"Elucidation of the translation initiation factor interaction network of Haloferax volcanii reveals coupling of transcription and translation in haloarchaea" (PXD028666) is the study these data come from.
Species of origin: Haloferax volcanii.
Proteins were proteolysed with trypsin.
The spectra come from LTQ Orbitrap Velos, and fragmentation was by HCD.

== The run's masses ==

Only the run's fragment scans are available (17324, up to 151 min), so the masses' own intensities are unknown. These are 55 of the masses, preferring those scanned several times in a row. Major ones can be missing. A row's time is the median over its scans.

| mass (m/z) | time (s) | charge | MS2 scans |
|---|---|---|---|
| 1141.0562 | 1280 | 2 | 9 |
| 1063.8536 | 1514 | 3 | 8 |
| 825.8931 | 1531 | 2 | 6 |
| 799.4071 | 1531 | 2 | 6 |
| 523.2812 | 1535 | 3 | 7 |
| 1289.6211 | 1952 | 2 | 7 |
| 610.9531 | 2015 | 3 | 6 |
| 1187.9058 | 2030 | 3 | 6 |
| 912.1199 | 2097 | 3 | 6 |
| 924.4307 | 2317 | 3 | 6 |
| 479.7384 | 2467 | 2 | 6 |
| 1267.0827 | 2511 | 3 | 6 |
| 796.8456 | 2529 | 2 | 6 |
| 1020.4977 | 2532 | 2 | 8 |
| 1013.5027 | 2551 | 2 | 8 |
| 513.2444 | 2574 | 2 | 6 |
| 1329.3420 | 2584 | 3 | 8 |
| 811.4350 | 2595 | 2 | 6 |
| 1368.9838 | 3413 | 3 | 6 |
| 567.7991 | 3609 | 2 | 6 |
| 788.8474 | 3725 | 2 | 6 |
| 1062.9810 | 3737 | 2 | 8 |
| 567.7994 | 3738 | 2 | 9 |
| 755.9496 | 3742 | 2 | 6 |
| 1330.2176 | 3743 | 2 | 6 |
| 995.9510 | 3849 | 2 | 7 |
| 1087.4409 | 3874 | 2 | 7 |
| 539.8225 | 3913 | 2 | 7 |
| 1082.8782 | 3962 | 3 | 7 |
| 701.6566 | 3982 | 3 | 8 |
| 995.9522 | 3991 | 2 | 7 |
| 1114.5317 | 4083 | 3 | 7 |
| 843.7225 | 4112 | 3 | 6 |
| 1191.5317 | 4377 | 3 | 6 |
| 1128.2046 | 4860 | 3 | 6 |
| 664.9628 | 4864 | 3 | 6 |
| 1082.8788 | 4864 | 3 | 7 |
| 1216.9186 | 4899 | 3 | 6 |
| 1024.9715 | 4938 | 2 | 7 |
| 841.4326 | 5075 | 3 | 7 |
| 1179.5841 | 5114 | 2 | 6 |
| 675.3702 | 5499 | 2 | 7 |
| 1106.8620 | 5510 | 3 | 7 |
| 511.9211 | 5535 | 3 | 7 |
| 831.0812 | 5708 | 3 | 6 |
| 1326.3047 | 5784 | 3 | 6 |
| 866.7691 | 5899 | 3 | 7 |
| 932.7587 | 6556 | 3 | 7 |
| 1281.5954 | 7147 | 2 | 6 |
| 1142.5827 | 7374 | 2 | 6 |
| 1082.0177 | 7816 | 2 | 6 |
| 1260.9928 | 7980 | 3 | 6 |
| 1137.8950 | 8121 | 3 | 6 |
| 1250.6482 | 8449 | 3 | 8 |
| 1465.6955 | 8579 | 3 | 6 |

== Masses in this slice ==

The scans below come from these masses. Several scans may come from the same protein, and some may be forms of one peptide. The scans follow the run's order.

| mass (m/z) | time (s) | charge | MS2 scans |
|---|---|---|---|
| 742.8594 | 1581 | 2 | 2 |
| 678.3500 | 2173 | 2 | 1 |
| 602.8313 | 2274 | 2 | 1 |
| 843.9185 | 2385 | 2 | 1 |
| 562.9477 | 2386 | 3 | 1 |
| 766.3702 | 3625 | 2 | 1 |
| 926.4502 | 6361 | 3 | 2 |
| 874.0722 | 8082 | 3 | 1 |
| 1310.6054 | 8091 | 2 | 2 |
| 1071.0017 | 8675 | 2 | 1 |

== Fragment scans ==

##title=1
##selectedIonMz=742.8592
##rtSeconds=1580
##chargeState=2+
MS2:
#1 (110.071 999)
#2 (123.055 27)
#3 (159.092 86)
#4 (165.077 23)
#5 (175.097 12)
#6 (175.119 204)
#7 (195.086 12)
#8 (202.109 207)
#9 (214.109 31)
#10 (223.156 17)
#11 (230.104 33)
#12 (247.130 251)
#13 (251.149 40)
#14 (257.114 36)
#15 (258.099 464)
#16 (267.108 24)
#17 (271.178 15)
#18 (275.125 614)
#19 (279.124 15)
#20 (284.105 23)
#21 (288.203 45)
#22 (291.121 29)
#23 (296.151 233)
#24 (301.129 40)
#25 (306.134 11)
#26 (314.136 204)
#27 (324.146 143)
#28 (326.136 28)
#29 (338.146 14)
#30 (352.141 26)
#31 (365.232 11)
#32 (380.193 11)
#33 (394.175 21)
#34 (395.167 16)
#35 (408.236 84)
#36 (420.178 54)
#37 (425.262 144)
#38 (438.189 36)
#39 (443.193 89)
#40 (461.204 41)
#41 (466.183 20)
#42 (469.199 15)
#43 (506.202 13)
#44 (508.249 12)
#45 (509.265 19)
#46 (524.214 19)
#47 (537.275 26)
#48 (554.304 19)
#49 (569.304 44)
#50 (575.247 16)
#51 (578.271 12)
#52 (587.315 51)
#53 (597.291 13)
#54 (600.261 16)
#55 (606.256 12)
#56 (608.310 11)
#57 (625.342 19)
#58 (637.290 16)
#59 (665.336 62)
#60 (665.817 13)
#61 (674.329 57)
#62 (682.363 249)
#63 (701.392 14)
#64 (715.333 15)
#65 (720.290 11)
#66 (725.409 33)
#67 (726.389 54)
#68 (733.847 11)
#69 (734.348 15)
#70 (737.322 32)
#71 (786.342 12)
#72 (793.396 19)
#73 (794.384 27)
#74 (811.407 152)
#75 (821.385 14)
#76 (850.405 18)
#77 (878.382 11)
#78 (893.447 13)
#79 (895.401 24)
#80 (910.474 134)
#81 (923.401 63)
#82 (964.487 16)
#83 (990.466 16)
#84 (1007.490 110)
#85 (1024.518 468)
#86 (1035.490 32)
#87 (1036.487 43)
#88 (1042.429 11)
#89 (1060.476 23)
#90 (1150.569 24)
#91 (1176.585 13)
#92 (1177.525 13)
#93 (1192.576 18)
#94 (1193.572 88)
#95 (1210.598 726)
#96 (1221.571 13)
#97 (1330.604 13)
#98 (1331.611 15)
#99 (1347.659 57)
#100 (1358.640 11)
Candidate peptides:
* HHWNVEGAEHLR, high
Protein: DNA starvation/stationary phase protection protein (FQA18_13125, A0A6C0UPM3)
Peak labels:
| m/z | ion |
|---|---|
| 110.071 | imm H |
| 159.092 | imm W |
| 175.119 | y1 |
| 223.156 | int. HL-CO |
| 247.130 | a2 |
| 251.149 | int. HL |
| 257.114 | b2-H2O |
| 267.108 | int. EH |
| 271.178 | y2-NH3 |
| 275.125 | b2 |
| 288.203 | y2 |
| 296.151 | int. HW-CO |
| 301.129 | int. WN |
| 324.146 | int. HW |
| 338.146 | int. AEH |
| 380.193 | int. EHL |
| 395.167 | int. GAEH |
| 408.236 | y3-NH3 |
| 425.262 | y3 |
| 438.189 | int. HWN |
| 443.193 | b3-H2O |
| 461.204 | b3 |
| 537.275 | y4-NH3 |
| 554.304 | y4 |
| 575.247 | b4 |
| 597.291 | y10-NH3^2+ |
| 608.310 | y5-NH3 |
| 625.342 | y5 |
| 665.336 | y6-NH3 |
| 665.817 | y11-NH3^2+ |
| 682.363 | y6 |
| 734.348 | precursor-NH3^2+ |
| 793.396 | y7-H2O |
| 794.384 | y7-NH3 |
| 811.407 | y7 |
| 893.447 | y8-NH3 |
| 910.474 | y8 |
| 1007.490 | y9-NH3 |
| 1024.518 | y9 |
| 1193.572 | y10-NH3 |
| 1210.598 | y10 |
| 1347.659 | y11 |

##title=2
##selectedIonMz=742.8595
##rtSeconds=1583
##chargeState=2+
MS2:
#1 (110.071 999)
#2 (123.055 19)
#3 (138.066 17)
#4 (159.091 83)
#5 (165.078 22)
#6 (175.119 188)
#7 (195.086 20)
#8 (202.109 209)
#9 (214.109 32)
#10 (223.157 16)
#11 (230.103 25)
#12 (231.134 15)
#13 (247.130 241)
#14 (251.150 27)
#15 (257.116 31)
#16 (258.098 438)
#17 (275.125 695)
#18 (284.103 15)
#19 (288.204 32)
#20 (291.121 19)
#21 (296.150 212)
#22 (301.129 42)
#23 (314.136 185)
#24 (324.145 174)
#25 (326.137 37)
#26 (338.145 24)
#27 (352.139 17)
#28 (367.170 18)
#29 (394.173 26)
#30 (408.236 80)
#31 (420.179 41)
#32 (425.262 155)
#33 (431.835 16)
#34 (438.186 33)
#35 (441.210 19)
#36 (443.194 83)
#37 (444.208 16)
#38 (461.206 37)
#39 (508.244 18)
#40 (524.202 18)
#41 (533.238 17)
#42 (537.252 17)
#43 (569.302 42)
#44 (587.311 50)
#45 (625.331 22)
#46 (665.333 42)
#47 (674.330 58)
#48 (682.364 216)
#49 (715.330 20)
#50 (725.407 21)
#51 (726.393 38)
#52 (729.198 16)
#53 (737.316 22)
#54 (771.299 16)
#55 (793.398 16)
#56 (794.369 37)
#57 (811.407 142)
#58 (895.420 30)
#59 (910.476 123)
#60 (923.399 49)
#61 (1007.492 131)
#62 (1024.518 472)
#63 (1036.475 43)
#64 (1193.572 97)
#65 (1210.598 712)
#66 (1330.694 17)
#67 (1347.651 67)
The same precursor as scan 1 and at about the same time. Shared peaks include scan 1's y2, y3, y6, y7, y8, y9, y10 and y11.
Candidate peptides:
* HHWNVEGAEHLR, high
Protein: DNA starvation/stationary phase protection protein (FQA18_13125, A0A6C0UPM3)
Peak labels:
| m/z | ion |
|---|---|
| 110.071 | imm H |
| 159.091 | imm W |
| 175.119 | y1 |
| 223.157 | int. HL-CO |
| 247.130 | a2 |
| 251.150 | int. HL |
| 257.116 | b2-H2O |
| 275.125 | b2 |
| 288.204 | y2 |
| 296.150 | int. HW-CO |
| 301.129 | int. WN |
| 324.145 | int. HW |
| 338.145 | int. AEH |
| 408.236 | y3-NH3 |
| 425.262 | y3 |
| 438.186 | int. HWN |
| 443.194 | b3-H2O |
| 461.206 | b3 |
| 665.333 | y6-NH3 |
| 674.330 | y11^2+ |
| 682.364 | y6 |
| 793.398 | y7-H2O |
| 811.407 | y7 |
| 910.476 | y8 |
| 1007.492 | y9-NH3 |
| 1024.518 | y9 |
| 1193.572 | y10-NH3 |
| 1210.598 | y10 |
| 1347.651 | y11 |

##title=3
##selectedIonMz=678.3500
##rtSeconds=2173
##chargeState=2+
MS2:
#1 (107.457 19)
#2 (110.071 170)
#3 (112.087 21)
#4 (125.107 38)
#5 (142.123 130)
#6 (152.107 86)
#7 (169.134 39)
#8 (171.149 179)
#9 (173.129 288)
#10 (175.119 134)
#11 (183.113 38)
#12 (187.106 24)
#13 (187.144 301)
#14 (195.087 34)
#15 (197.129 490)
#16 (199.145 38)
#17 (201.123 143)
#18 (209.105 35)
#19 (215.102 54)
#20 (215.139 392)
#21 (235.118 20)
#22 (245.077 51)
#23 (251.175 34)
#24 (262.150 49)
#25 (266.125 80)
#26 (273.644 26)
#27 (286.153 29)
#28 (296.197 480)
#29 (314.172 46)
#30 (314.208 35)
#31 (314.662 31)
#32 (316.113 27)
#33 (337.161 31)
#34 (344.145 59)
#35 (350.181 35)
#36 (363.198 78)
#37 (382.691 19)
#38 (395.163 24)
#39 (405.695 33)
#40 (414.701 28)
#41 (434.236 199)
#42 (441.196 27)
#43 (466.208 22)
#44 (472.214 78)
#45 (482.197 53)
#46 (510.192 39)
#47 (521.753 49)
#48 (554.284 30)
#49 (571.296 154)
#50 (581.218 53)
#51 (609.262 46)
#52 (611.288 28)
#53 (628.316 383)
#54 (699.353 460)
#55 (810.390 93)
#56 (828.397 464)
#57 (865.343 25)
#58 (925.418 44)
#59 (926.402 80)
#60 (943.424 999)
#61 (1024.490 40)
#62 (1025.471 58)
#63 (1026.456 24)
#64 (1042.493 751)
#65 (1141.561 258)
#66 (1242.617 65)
Candidate peptides:
* LTVVDEAGHATSR, high
Protein: PGF-pre-PGF domain-containing protein (JK351_08590, A0A8T5CXH3)
Peak labels:
| m/z | ion |
|---|---|
| 110.071 | imm H |
| 112.087 | imm R-NH3 |
| 171.149 | int. VV-CO |
| 173.129 | int. TV-CO |
| 175.119 | y1 |
| 183.113 | int. TV-H2O |
| 187.144 | a2 |
| 195.087 | int. GH |
| 197.129 | b2-H2O |
| 199.145 | int. VV |
| 201.123 | int. TV |
| 209.105 | int. HA |
| 215.102 | int. VD |
| 215.139 | b2 |
| 245.077 | int. DE |
| 262.150 | y2 |
| 266.125 | int. AGH |
| 296.197 | b3-H2O |
| 314.172 | int. VVD |
| 314.208 | b3 |
| 314.662 | y6^2+ |
| 316.113 | int. DEA |
| 337.161 | int. AGHA |
| 344.145 | int. VDE |
| 350.181 | y7^2+ |
| 363.198 | y3 |
| 405.695 | y8-H2O^2+ |
| 414.701 | y8^2+ |
| 434.236 | y4 |
| 472.214 | y9^2+ |
| 521.753 | y10^2+ |
| 571.296 | y5 |
| 611.288 | y6-NH3 |
| 628.316 | y6 |
| 699.353 | y7 |
| 810.390 | y8-H2O |
| 828.397 | y8 |
| 925.418 | y9-H2O |
| 926.402 | y9-NH3 |
| 943.424 | y9 |
| 1024.490 | y10-H2O |
| 1025.471 | y10-NH3 |
| 1042.493 | y10 |
| 1141.561 | y11 |
| 1242.617 | y12 |

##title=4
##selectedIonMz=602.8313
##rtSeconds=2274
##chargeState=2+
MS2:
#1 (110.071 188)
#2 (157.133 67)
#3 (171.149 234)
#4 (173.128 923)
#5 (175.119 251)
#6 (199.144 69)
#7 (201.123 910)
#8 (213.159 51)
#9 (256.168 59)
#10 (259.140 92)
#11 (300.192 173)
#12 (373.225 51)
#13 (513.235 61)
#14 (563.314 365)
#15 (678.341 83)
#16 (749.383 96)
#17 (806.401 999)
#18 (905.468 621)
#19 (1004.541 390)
Candidate peptides:
* TVVVGADSTVTR, high
Protein: PGF-pre-PGF domain-containing protein (JK351_08590, A0A8T5CXH3)
Peak labels:
| m/z | ion |
|---|---|
| 171.149 | int. VV-CO |
| 173.128 | a2 |
| 175.119 | y1 |
| 199.144 | int. VV |
| 201.123 | b2 |
| 256.168 | int. VVG |
| 259.140 | y2-NH3 |
| 300.192 | b3 |
| 563.314 | y5 |
| 678.341 | y6 |
| 749.383 | y7 |
| 806.401 | y8 |
| 905.468 | y9 |
| 1004.541 | y10 |

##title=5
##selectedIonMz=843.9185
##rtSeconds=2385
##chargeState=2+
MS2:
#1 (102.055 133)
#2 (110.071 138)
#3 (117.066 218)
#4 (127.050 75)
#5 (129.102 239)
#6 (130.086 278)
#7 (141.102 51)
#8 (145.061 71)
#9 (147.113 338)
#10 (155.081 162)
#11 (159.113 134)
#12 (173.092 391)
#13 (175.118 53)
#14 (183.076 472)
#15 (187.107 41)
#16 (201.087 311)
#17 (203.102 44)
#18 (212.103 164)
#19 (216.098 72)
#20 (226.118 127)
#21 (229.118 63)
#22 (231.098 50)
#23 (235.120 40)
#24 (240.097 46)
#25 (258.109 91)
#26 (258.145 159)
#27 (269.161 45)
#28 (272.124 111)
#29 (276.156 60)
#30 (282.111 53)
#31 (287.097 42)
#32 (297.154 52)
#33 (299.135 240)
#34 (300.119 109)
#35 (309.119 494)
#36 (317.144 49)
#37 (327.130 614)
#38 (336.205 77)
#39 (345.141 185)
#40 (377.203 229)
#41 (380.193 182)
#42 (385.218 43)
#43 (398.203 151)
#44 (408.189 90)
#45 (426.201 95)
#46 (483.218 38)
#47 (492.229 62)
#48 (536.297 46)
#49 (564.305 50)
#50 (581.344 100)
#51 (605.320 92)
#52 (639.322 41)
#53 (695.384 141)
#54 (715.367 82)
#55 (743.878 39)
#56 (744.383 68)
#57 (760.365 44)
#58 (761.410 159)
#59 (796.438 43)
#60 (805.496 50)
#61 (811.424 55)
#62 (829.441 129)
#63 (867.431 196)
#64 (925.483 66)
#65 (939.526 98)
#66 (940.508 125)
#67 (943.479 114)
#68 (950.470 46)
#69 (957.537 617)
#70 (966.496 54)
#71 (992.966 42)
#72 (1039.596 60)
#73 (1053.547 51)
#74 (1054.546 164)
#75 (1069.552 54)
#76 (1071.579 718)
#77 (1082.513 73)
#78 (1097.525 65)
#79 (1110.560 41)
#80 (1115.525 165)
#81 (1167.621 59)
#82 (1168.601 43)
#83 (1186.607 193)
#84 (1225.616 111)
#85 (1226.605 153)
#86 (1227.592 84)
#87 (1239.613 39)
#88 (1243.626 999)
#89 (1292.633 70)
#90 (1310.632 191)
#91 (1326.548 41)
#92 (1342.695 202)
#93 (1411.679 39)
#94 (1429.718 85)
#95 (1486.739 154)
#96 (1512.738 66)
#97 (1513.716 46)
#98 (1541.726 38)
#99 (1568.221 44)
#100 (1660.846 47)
Candidate peptides:
* EAGSVGDNPVRLDTEK, high
Protein: DNA starvation/stationary phase protection protein (FQA18_13125, A0A6C0UPM3)
Peak labels:
| m/z | ion |
|---|---|
| 102.055 | a1 |
| 117.066 | int. GS-CO |
| 127.050 | int. GS-H2O |
| 129.102 | y1-H2O |
| 130.086 | y1-NH3 |
| 145.061 | int. GS |
| 147.113 | y1 |
| 159.113 | int. SV-CO |
| 173.092 | a2 |
| 183.076 | b2-H2O |
| 187.107 | int. SV |
| 201.087 | b2 |
| 203.102 | int. TE-CO |
| 212.103 | int. NP |
| 216.098 | int. AGS |
| 229.118 | int. LD |
| 231.098 | int. TE |
| 240.097 | b3-H2O |
| 258.109 | b3 |
| 258.145 | y2-H2O |
| 272.124 | int. VGD |
| 276.156 | y2 |
| 287.097 | int. GDN |
| 317.144 | a4 |
| 327.130 | b4-H2O |
| 345.141 | b4 |
| 377.203 | y3 |
| 385.218 | int. RLD |
| 426.201 | b5-H2O |
| 483.218 | b6-H2O |
| 492.229 | y4 |
| 536.297 | y9^2+ |
| 581.344 | int. PVRLD |
| 605.320 | y5 |
| 715.367 | y13^2+ |
| 743.878 | y14^2+ |
| 744.383 | y6-NH3 |
| 761.410 | y6 |
| 939.526 | y8-H2O |
| 940.508 | y8-NH3 |
| 957.537 | y8 |
| 1054.546 | y9-NH3 |
| 1071.579 | y9 |
| 1082.513 | b11 |
| 1168.601 | y10-H2O |
| 1186.607 | y10 |
| 1225.616 | y11-H2O |
| 1226.605 | y11-NH3 |
| 1243.626 | y11 |
| 1292.633 | b13-H2O |
| 1310.632 | b13 |
| 1342.695 | y12 |
| 1411.679 | b14 |
| 1429.718 | y13 |
| 1486.739 | y14 |

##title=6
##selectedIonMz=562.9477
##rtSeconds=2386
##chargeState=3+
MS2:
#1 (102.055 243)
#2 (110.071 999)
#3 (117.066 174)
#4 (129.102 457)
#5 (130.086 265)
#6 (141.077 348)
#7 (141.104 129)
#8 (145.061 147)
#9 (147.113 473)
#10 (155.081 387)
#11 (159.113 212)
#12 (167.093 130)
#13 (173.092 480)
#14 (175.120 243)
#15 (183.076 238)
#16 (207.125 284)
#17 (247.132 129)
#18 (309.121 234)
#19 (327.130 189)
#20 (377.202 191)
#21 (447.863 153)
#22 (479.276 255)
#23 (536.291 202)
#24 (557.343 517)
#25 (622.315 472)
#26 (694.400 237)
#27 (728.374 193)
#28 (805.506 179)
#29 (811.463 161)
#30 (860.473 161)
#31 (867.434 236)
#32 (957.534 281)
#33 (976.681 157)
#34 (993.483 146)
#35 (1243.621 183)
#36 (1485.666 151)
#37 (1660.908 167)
Same neutral mass as scan 5, at another charge and at about the same time. Shared peaks include scan 5's y1, y3, y8, y9^2+ and y11.
Candidate peptides:
* EAGSVGDNPVRLDTEK, fairly high
Protein: DNA starvation/stationary phase protection protein (FQA18_13125, A0A6C0UPM3)
Peak labels:
| m/z | ion |
|---|---|
| 102.055 | a1 |
| 129.102 | y1-H2O |
| 130.086 | y1-NH3 |
| 147.113 | y1 |
| 173.092 | a2 |
| 183.076 | b2-H2O |
| 327.130 | b4-H2O |
| 377.202 | y3 |
| 536.291 | y9^2+ |
| 622.315 | y11^2+ |
| 860.473 | y7 |
| 957.534 | y8 |
| 1243.621 | y11 |

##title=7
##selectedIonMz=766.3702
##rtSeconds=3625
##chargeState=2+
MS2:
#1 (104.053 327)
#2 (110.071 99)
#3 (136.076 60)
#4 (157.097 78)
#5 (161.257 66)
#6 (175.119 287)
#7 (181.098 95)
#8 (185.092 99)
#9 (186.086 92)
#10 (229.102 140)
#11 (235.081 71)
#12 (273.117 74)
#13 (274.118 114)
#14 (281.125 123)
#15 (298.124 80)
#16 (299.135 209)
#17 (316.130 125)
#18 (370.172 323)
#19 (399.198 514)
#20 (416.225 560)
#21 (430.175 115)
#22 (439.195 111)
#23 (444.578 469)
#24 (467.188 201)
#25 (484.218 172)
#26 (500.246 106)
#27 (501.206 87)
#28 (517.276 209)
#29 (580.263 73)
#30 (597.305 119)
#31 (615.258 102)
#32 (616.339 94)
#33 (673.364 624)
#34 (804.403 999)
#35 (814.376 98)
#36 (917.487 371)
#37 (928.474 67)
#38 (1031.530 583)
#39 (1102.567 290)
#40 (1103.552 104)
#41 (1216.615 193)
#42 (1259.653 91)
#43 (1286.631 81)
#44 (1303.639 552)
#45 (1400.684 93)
Candidate peptides:
* MPSNANIMGVTPGSR, high
Protein: PGF-pre-PGF domain-containing protein (JK351_08590, A0A8T5CXH3)
Peak labels:
| m/z | ion |
|---|---|
| 104.053 | imm M |
| 157.097 | int. GV |
| 175.119 | y1 |
| 185.092 | int. PS |
| 186.086 | int. NA |
| 229.102 | b2 |
| 273.117 | int. SNA |
| 281.125 | int. PSN-H2O |
| 298.124 | b3-H2O |
| 299.135 | int. PSN |
| 316.130 | b3 |
| 370.172 | int. PSNA |
| 399.198 | y4-NH3 |
| 416.225 | y4 |
| 430.175 | b4 |
| 484.218 | int. PSNAN |
| 500.246 | y5-NH3 |
| 501.206 | b5 |
| 517.276 | y5 |
| 615.258 | b6 |
| 616.339 | y6 |
| 673.364 | y7 |
| 804.403 | y8 |
| 917.487 | y9 |
| 1031.530 | y10 |
| 1102.567 | y11 |
| 1216.615 | y12 |
| 1286.631 | y13-NH3 |
| 1303.639 | y13 |
| 1400.684 | y14 |

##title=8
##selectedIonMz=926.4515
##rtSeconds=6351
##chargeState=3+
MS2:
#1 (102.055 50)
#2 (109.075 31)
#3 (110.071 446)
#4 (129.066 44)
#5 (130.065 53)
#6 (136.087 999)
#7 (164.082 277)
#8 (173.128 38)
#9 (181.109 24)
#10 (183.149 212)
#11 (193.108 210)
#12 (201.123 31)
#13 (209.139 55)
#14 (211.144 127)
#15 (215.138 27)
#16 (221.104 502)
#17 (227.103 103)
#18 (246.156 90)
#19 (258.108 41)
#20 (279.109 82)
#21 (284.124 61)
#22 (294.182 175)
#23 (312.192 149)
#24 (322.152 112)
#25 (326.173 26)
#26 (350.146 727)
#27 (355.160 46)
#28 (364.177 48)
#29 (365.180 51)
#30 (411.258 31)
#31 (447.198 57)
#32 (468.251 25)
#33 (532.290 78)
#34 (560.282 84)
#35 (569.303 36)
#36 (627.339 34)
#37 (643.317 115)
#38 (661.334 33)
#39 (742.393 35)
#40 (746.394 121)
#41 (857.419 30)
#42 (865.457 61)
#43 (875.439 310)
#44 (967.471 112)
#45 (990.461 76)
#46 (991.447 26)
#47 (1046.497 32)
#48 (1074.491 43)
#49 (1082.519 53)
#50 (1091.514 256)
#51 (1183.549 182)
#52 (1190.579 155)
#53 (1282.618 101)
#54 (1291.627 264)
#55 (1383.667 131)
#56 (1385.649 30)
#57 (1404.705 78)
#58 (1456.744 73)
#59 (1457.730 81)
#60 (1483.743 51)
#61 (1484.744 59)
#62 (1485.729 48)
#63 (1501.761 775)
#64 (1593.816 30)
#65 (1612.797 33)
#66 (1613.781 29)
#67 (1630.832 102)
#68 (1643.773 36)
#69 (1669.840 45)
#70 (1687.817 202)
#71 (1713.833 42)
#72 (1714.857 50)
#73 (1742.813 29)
Candidate peptides: no confident match

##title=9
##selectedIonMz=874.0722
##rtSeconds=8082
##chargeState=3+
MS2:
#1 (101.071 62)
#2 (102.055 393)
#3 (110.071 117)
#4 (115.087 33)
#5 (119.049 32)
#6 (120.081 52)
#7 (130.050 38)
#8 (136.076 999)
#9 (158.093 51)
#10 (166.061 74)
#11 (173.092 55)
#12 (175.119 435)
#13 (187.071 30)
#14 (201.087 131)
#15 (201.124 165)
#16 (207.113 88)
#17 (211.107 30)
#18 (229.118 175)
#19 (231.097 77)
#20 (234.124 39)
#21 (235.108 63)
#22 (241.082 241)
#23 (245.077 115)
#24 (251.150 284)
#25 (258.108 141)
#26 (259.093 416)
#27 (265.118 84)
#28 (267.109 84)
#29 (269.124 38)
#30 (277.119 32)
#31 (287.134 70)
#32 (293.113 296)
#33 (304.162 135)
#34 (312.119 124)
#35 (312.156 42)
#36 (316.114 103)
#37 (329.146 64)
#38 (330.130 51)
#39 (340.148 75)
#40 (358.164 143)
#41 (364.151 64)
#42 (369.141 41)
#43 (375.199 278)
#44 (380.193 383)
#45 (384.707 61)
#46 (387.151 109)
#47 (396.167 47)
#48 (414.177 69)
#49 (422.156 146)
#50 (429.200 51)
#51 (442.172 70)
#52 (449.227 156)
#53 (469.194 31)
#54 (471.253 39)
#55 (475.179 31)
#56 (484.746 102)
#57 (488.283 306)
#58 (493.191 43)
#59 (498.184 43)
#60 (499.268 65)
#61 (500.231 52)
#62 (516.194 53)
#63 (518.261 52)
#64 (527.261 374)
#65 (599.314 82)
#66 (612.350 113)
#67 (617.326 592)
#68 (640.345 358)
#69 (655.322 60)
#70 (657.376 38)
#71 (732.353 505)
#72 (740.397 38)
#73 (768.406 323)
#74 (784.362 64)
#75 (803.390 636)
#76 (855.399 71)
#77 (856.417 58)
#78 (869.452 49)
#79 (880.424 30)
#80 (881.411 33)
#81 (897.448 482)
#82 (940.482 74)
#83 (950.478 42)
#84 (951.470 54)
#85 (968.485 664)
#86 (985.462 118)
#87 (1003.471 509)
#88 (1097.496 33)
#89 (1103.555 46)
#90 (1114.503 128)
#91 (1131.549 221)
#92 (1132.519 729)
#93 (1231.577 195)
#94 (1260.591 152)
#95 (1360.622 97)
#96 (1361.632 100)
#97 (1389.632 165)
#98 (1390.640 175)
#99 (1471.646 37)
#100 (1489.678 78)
Candidate peptides:
* IHEFLQEAYEEVEEAADEIAER, high
Protein: DNA starvation/stationary phase protection protein (FQA18_13125, A0A6C0UPM3)
Peak labels:
| m/z | ion |
|---|---|
| 101.071 | imm Q |
| 102.055 | imm E |
| 110.071 | imm H |
| 120.081 | imm F |
| 136.076 | imm Y |
| 158.093 | y1-NH3 |
| 173.092 | int. EA-CO |
| 175.119 | y1 |
| 187.071 | int. AD |
| 201.087 | int. EA |
| 201.124 | int. EV-CO |
| 207.113 | int. AY-CO |
| 211.107 | int. EV-H2O |
| 229.118 | int. EV |
| 231.097 | int. EE-CO |
| 235.108 | int. AY |
| 241.082 | int. EE-H2O |
| 245.077 | int. DE |
| 251.150 | b2 |
| 258.108 | int. QE |
| 259.093 | int. EE |
| 265.118 | int. YE-CO |
| 267.109 | int. HE |
| 277.119 | int. EF |
| 287.134 | y2-NH3 |
| 293.113 | int. YE |
| 304.162 | y2 |
| 312.119 | int. EEA-H2O |
| 316.114 | int. ADE |
| 329.146 | int. QEA |
| 330.130 | int. EEA |
| 358.164 | y6-NH3^2+ |
| 364.151 | int. EAY |
| 375.199 | y3 |
| 380.193 | b3 |
| 384.707 | b6^2+ |
| 387.151 | int. EAAD |
| 396.167 | int. HEF-H2O |
| 414.177 | int. HEF |
| 422.156 | int. YEE |
| 429.200 | y8-NH3^2+ |
| 449.227 | b7^2+ |
| 471.253 | y4-NH3 |
| 484.746 | b8^2+ |
| 488.283 | y4 |
| 493.191 | int. EAYE |
| 499.268 | a4 |
| 518.261 | int. EFLQ |
| 527.261 | b4 |
| 599.314 | y5-H2O |
| 612.350 | a5 |
| 617.326 | y5 |
| 640.345 | b5 |
| 732.353 | y6 |
| 768.406 | b6 |
| 803.390 | y7 |
| 856.417 | y8-H2O |
| 869.452 | a7 |
| 880.424 | b7-NH3 |
| 897.448 | b7 |
| 950.478 | b8-H2O |
| 968.485 | b8 |
| 985.462 | y9-H2O |
| 1003.471 | y9 |
| 1103.555 | a9 |
| 1131.549 | b9 |
| 1132.519 | y10 |
| 1231.577 | y11 |
| 1260.591 | b10 |
| 1360.622 | y12 |
| 1361.632 | a11 |
| 1389.632 | b11 |
| 1390.640 | b11 13C |
| 1489.678 | y13 |

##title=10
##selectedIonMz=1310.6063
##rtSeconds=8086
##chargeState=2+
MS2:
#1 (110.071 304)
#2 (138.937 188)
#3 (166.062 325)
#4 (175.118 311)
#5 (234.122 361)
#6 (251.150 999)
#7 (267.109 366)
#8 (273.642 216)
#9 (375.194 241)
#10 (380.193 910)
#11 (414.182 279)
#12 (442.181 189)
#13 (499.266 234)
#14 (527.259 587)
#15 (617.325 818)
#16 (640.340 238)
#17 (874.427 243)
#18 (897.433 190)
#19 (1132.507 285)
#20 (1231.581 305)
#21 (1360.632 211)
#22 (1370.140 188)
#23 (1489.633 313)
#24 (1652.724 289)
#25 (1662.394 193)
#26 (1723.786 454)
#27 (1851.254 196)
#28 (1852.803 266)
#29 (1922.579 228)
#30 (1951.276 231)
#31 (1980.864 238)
Same neutral mass as scan 9, in a different charge state and at about the same time. The peaks in common include scan 9's b5, b7, y1, y3, y5, y10, y11 and y12.
Candidate peptides:
* IHEFLQEAYEEVEEAADEIAER, high
Protein: DNA starvation/stationary phase protection protein (FQA18_13125, A0A6C0UPM3)
Peak labels:
| m/z | ion |
|---|---|
| 110.071 | imm H |
| 175.118 | y1 |
| 251.150 | b2 |
| 267.109 | int. HE |
| 375.194 | y3 |
| 380.193 | b3 |
| 499.266 | a4 |
| 527.259 | b4 |
| 617.325 | y5 |
| 640.340 | b5 |
| 874.427 | y8 |
| 897.433 | b7 |
| 1132.507 | y10 |
| 1231.581 | y11 |
| 1360.632 | y12 |
| 1652.724 | y14 |
| 1852.803 | y16 |
| 1980.864 | y17 |

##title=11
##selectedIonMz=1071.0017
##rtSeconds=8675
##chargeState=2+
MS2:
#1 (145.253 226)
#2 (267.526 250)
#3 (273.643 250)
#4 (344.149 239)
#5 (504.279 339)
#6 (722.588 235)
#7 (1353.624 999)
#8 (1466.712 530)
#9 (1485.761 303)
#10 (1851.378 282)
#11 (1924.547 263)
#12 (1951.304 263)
Candidate peptides:
* SMVEDLISEFEEIDEISR, low
Protein: Lrp/AsnC family transcriptional regulator (FQA18_08885, A0A558GB71), if the peptide is right
Peak labels:
| m/z | ion |
|---|---|
| 504.279 | y4 |
| 1353.624 | y11 |
| 1466.712 | y12 |

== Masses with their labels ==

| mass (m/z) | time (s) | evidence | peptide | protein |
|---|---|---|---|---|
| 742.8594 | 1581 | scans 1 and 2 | HHWNVEGAEHLR | DNA starvation/stationary phase protection protein (A0A6C0UPM3) |
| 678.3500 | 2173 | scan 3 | LTVVDEAGHATSR | PGF-pre-PGF domain-containing protein (A0A8T5CXH3) |
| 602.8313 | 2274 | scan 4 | TVVVGADSTVTR | PGF-pre-PGF domain-containing protein (A0A8T5CXH3) |
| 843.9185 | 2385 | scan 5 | EAGSVGDNPVRLDTEK | DNA starvation/stationary phase protection protein (A0A6C0UPM3) |
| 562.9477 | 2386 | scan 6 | EAGSVGDNPVRLDTEK | DNA starvation/stationary phase protection protein (A0A6C0UPM3) |
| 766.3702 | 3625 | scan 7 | MPSNANIMGVTPGSR | PGF-pre-PGF domain-containing protein (A0A8T5CXH3) |
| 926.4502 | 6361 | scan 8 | unknown | - |
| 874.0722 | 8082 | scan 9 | IHEFLQEAYEEVEEAADEIAER | DNA starvation/stationary phase protection protein (A0A6C0UPM3) |
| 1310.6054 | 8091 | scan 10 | IHEFLQEAYEEVEEAADEIAER | DNA starvation/stationary phase protection protein (A0A6C0UPM3) |
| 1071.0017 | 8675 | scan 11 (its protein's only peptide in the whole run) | SMVEDLISEFEEIDEISR (uncertain) | Lrp/AsnC family transcriptional regulator (A0A558GB71), if the peptide is right (rests on one peptide) |

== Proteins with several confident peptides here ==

- Scans 1, 2, 5, 6, 9 and 10: 3 peptides of DNA starvation/stationary phase protection protein (FQA18_13125, A0A6C0UPM3). These scans cover residues 10-25 and 50-83 of its 176 residues.
- Scans 3, 4 and 7: 3 peptides of PGF-pre-PGF domain-containing protein (JK351_08590, A0A8T5CXH3). These scans cover residues 293-307, 639-650 and 859-871 of its 2238 residues.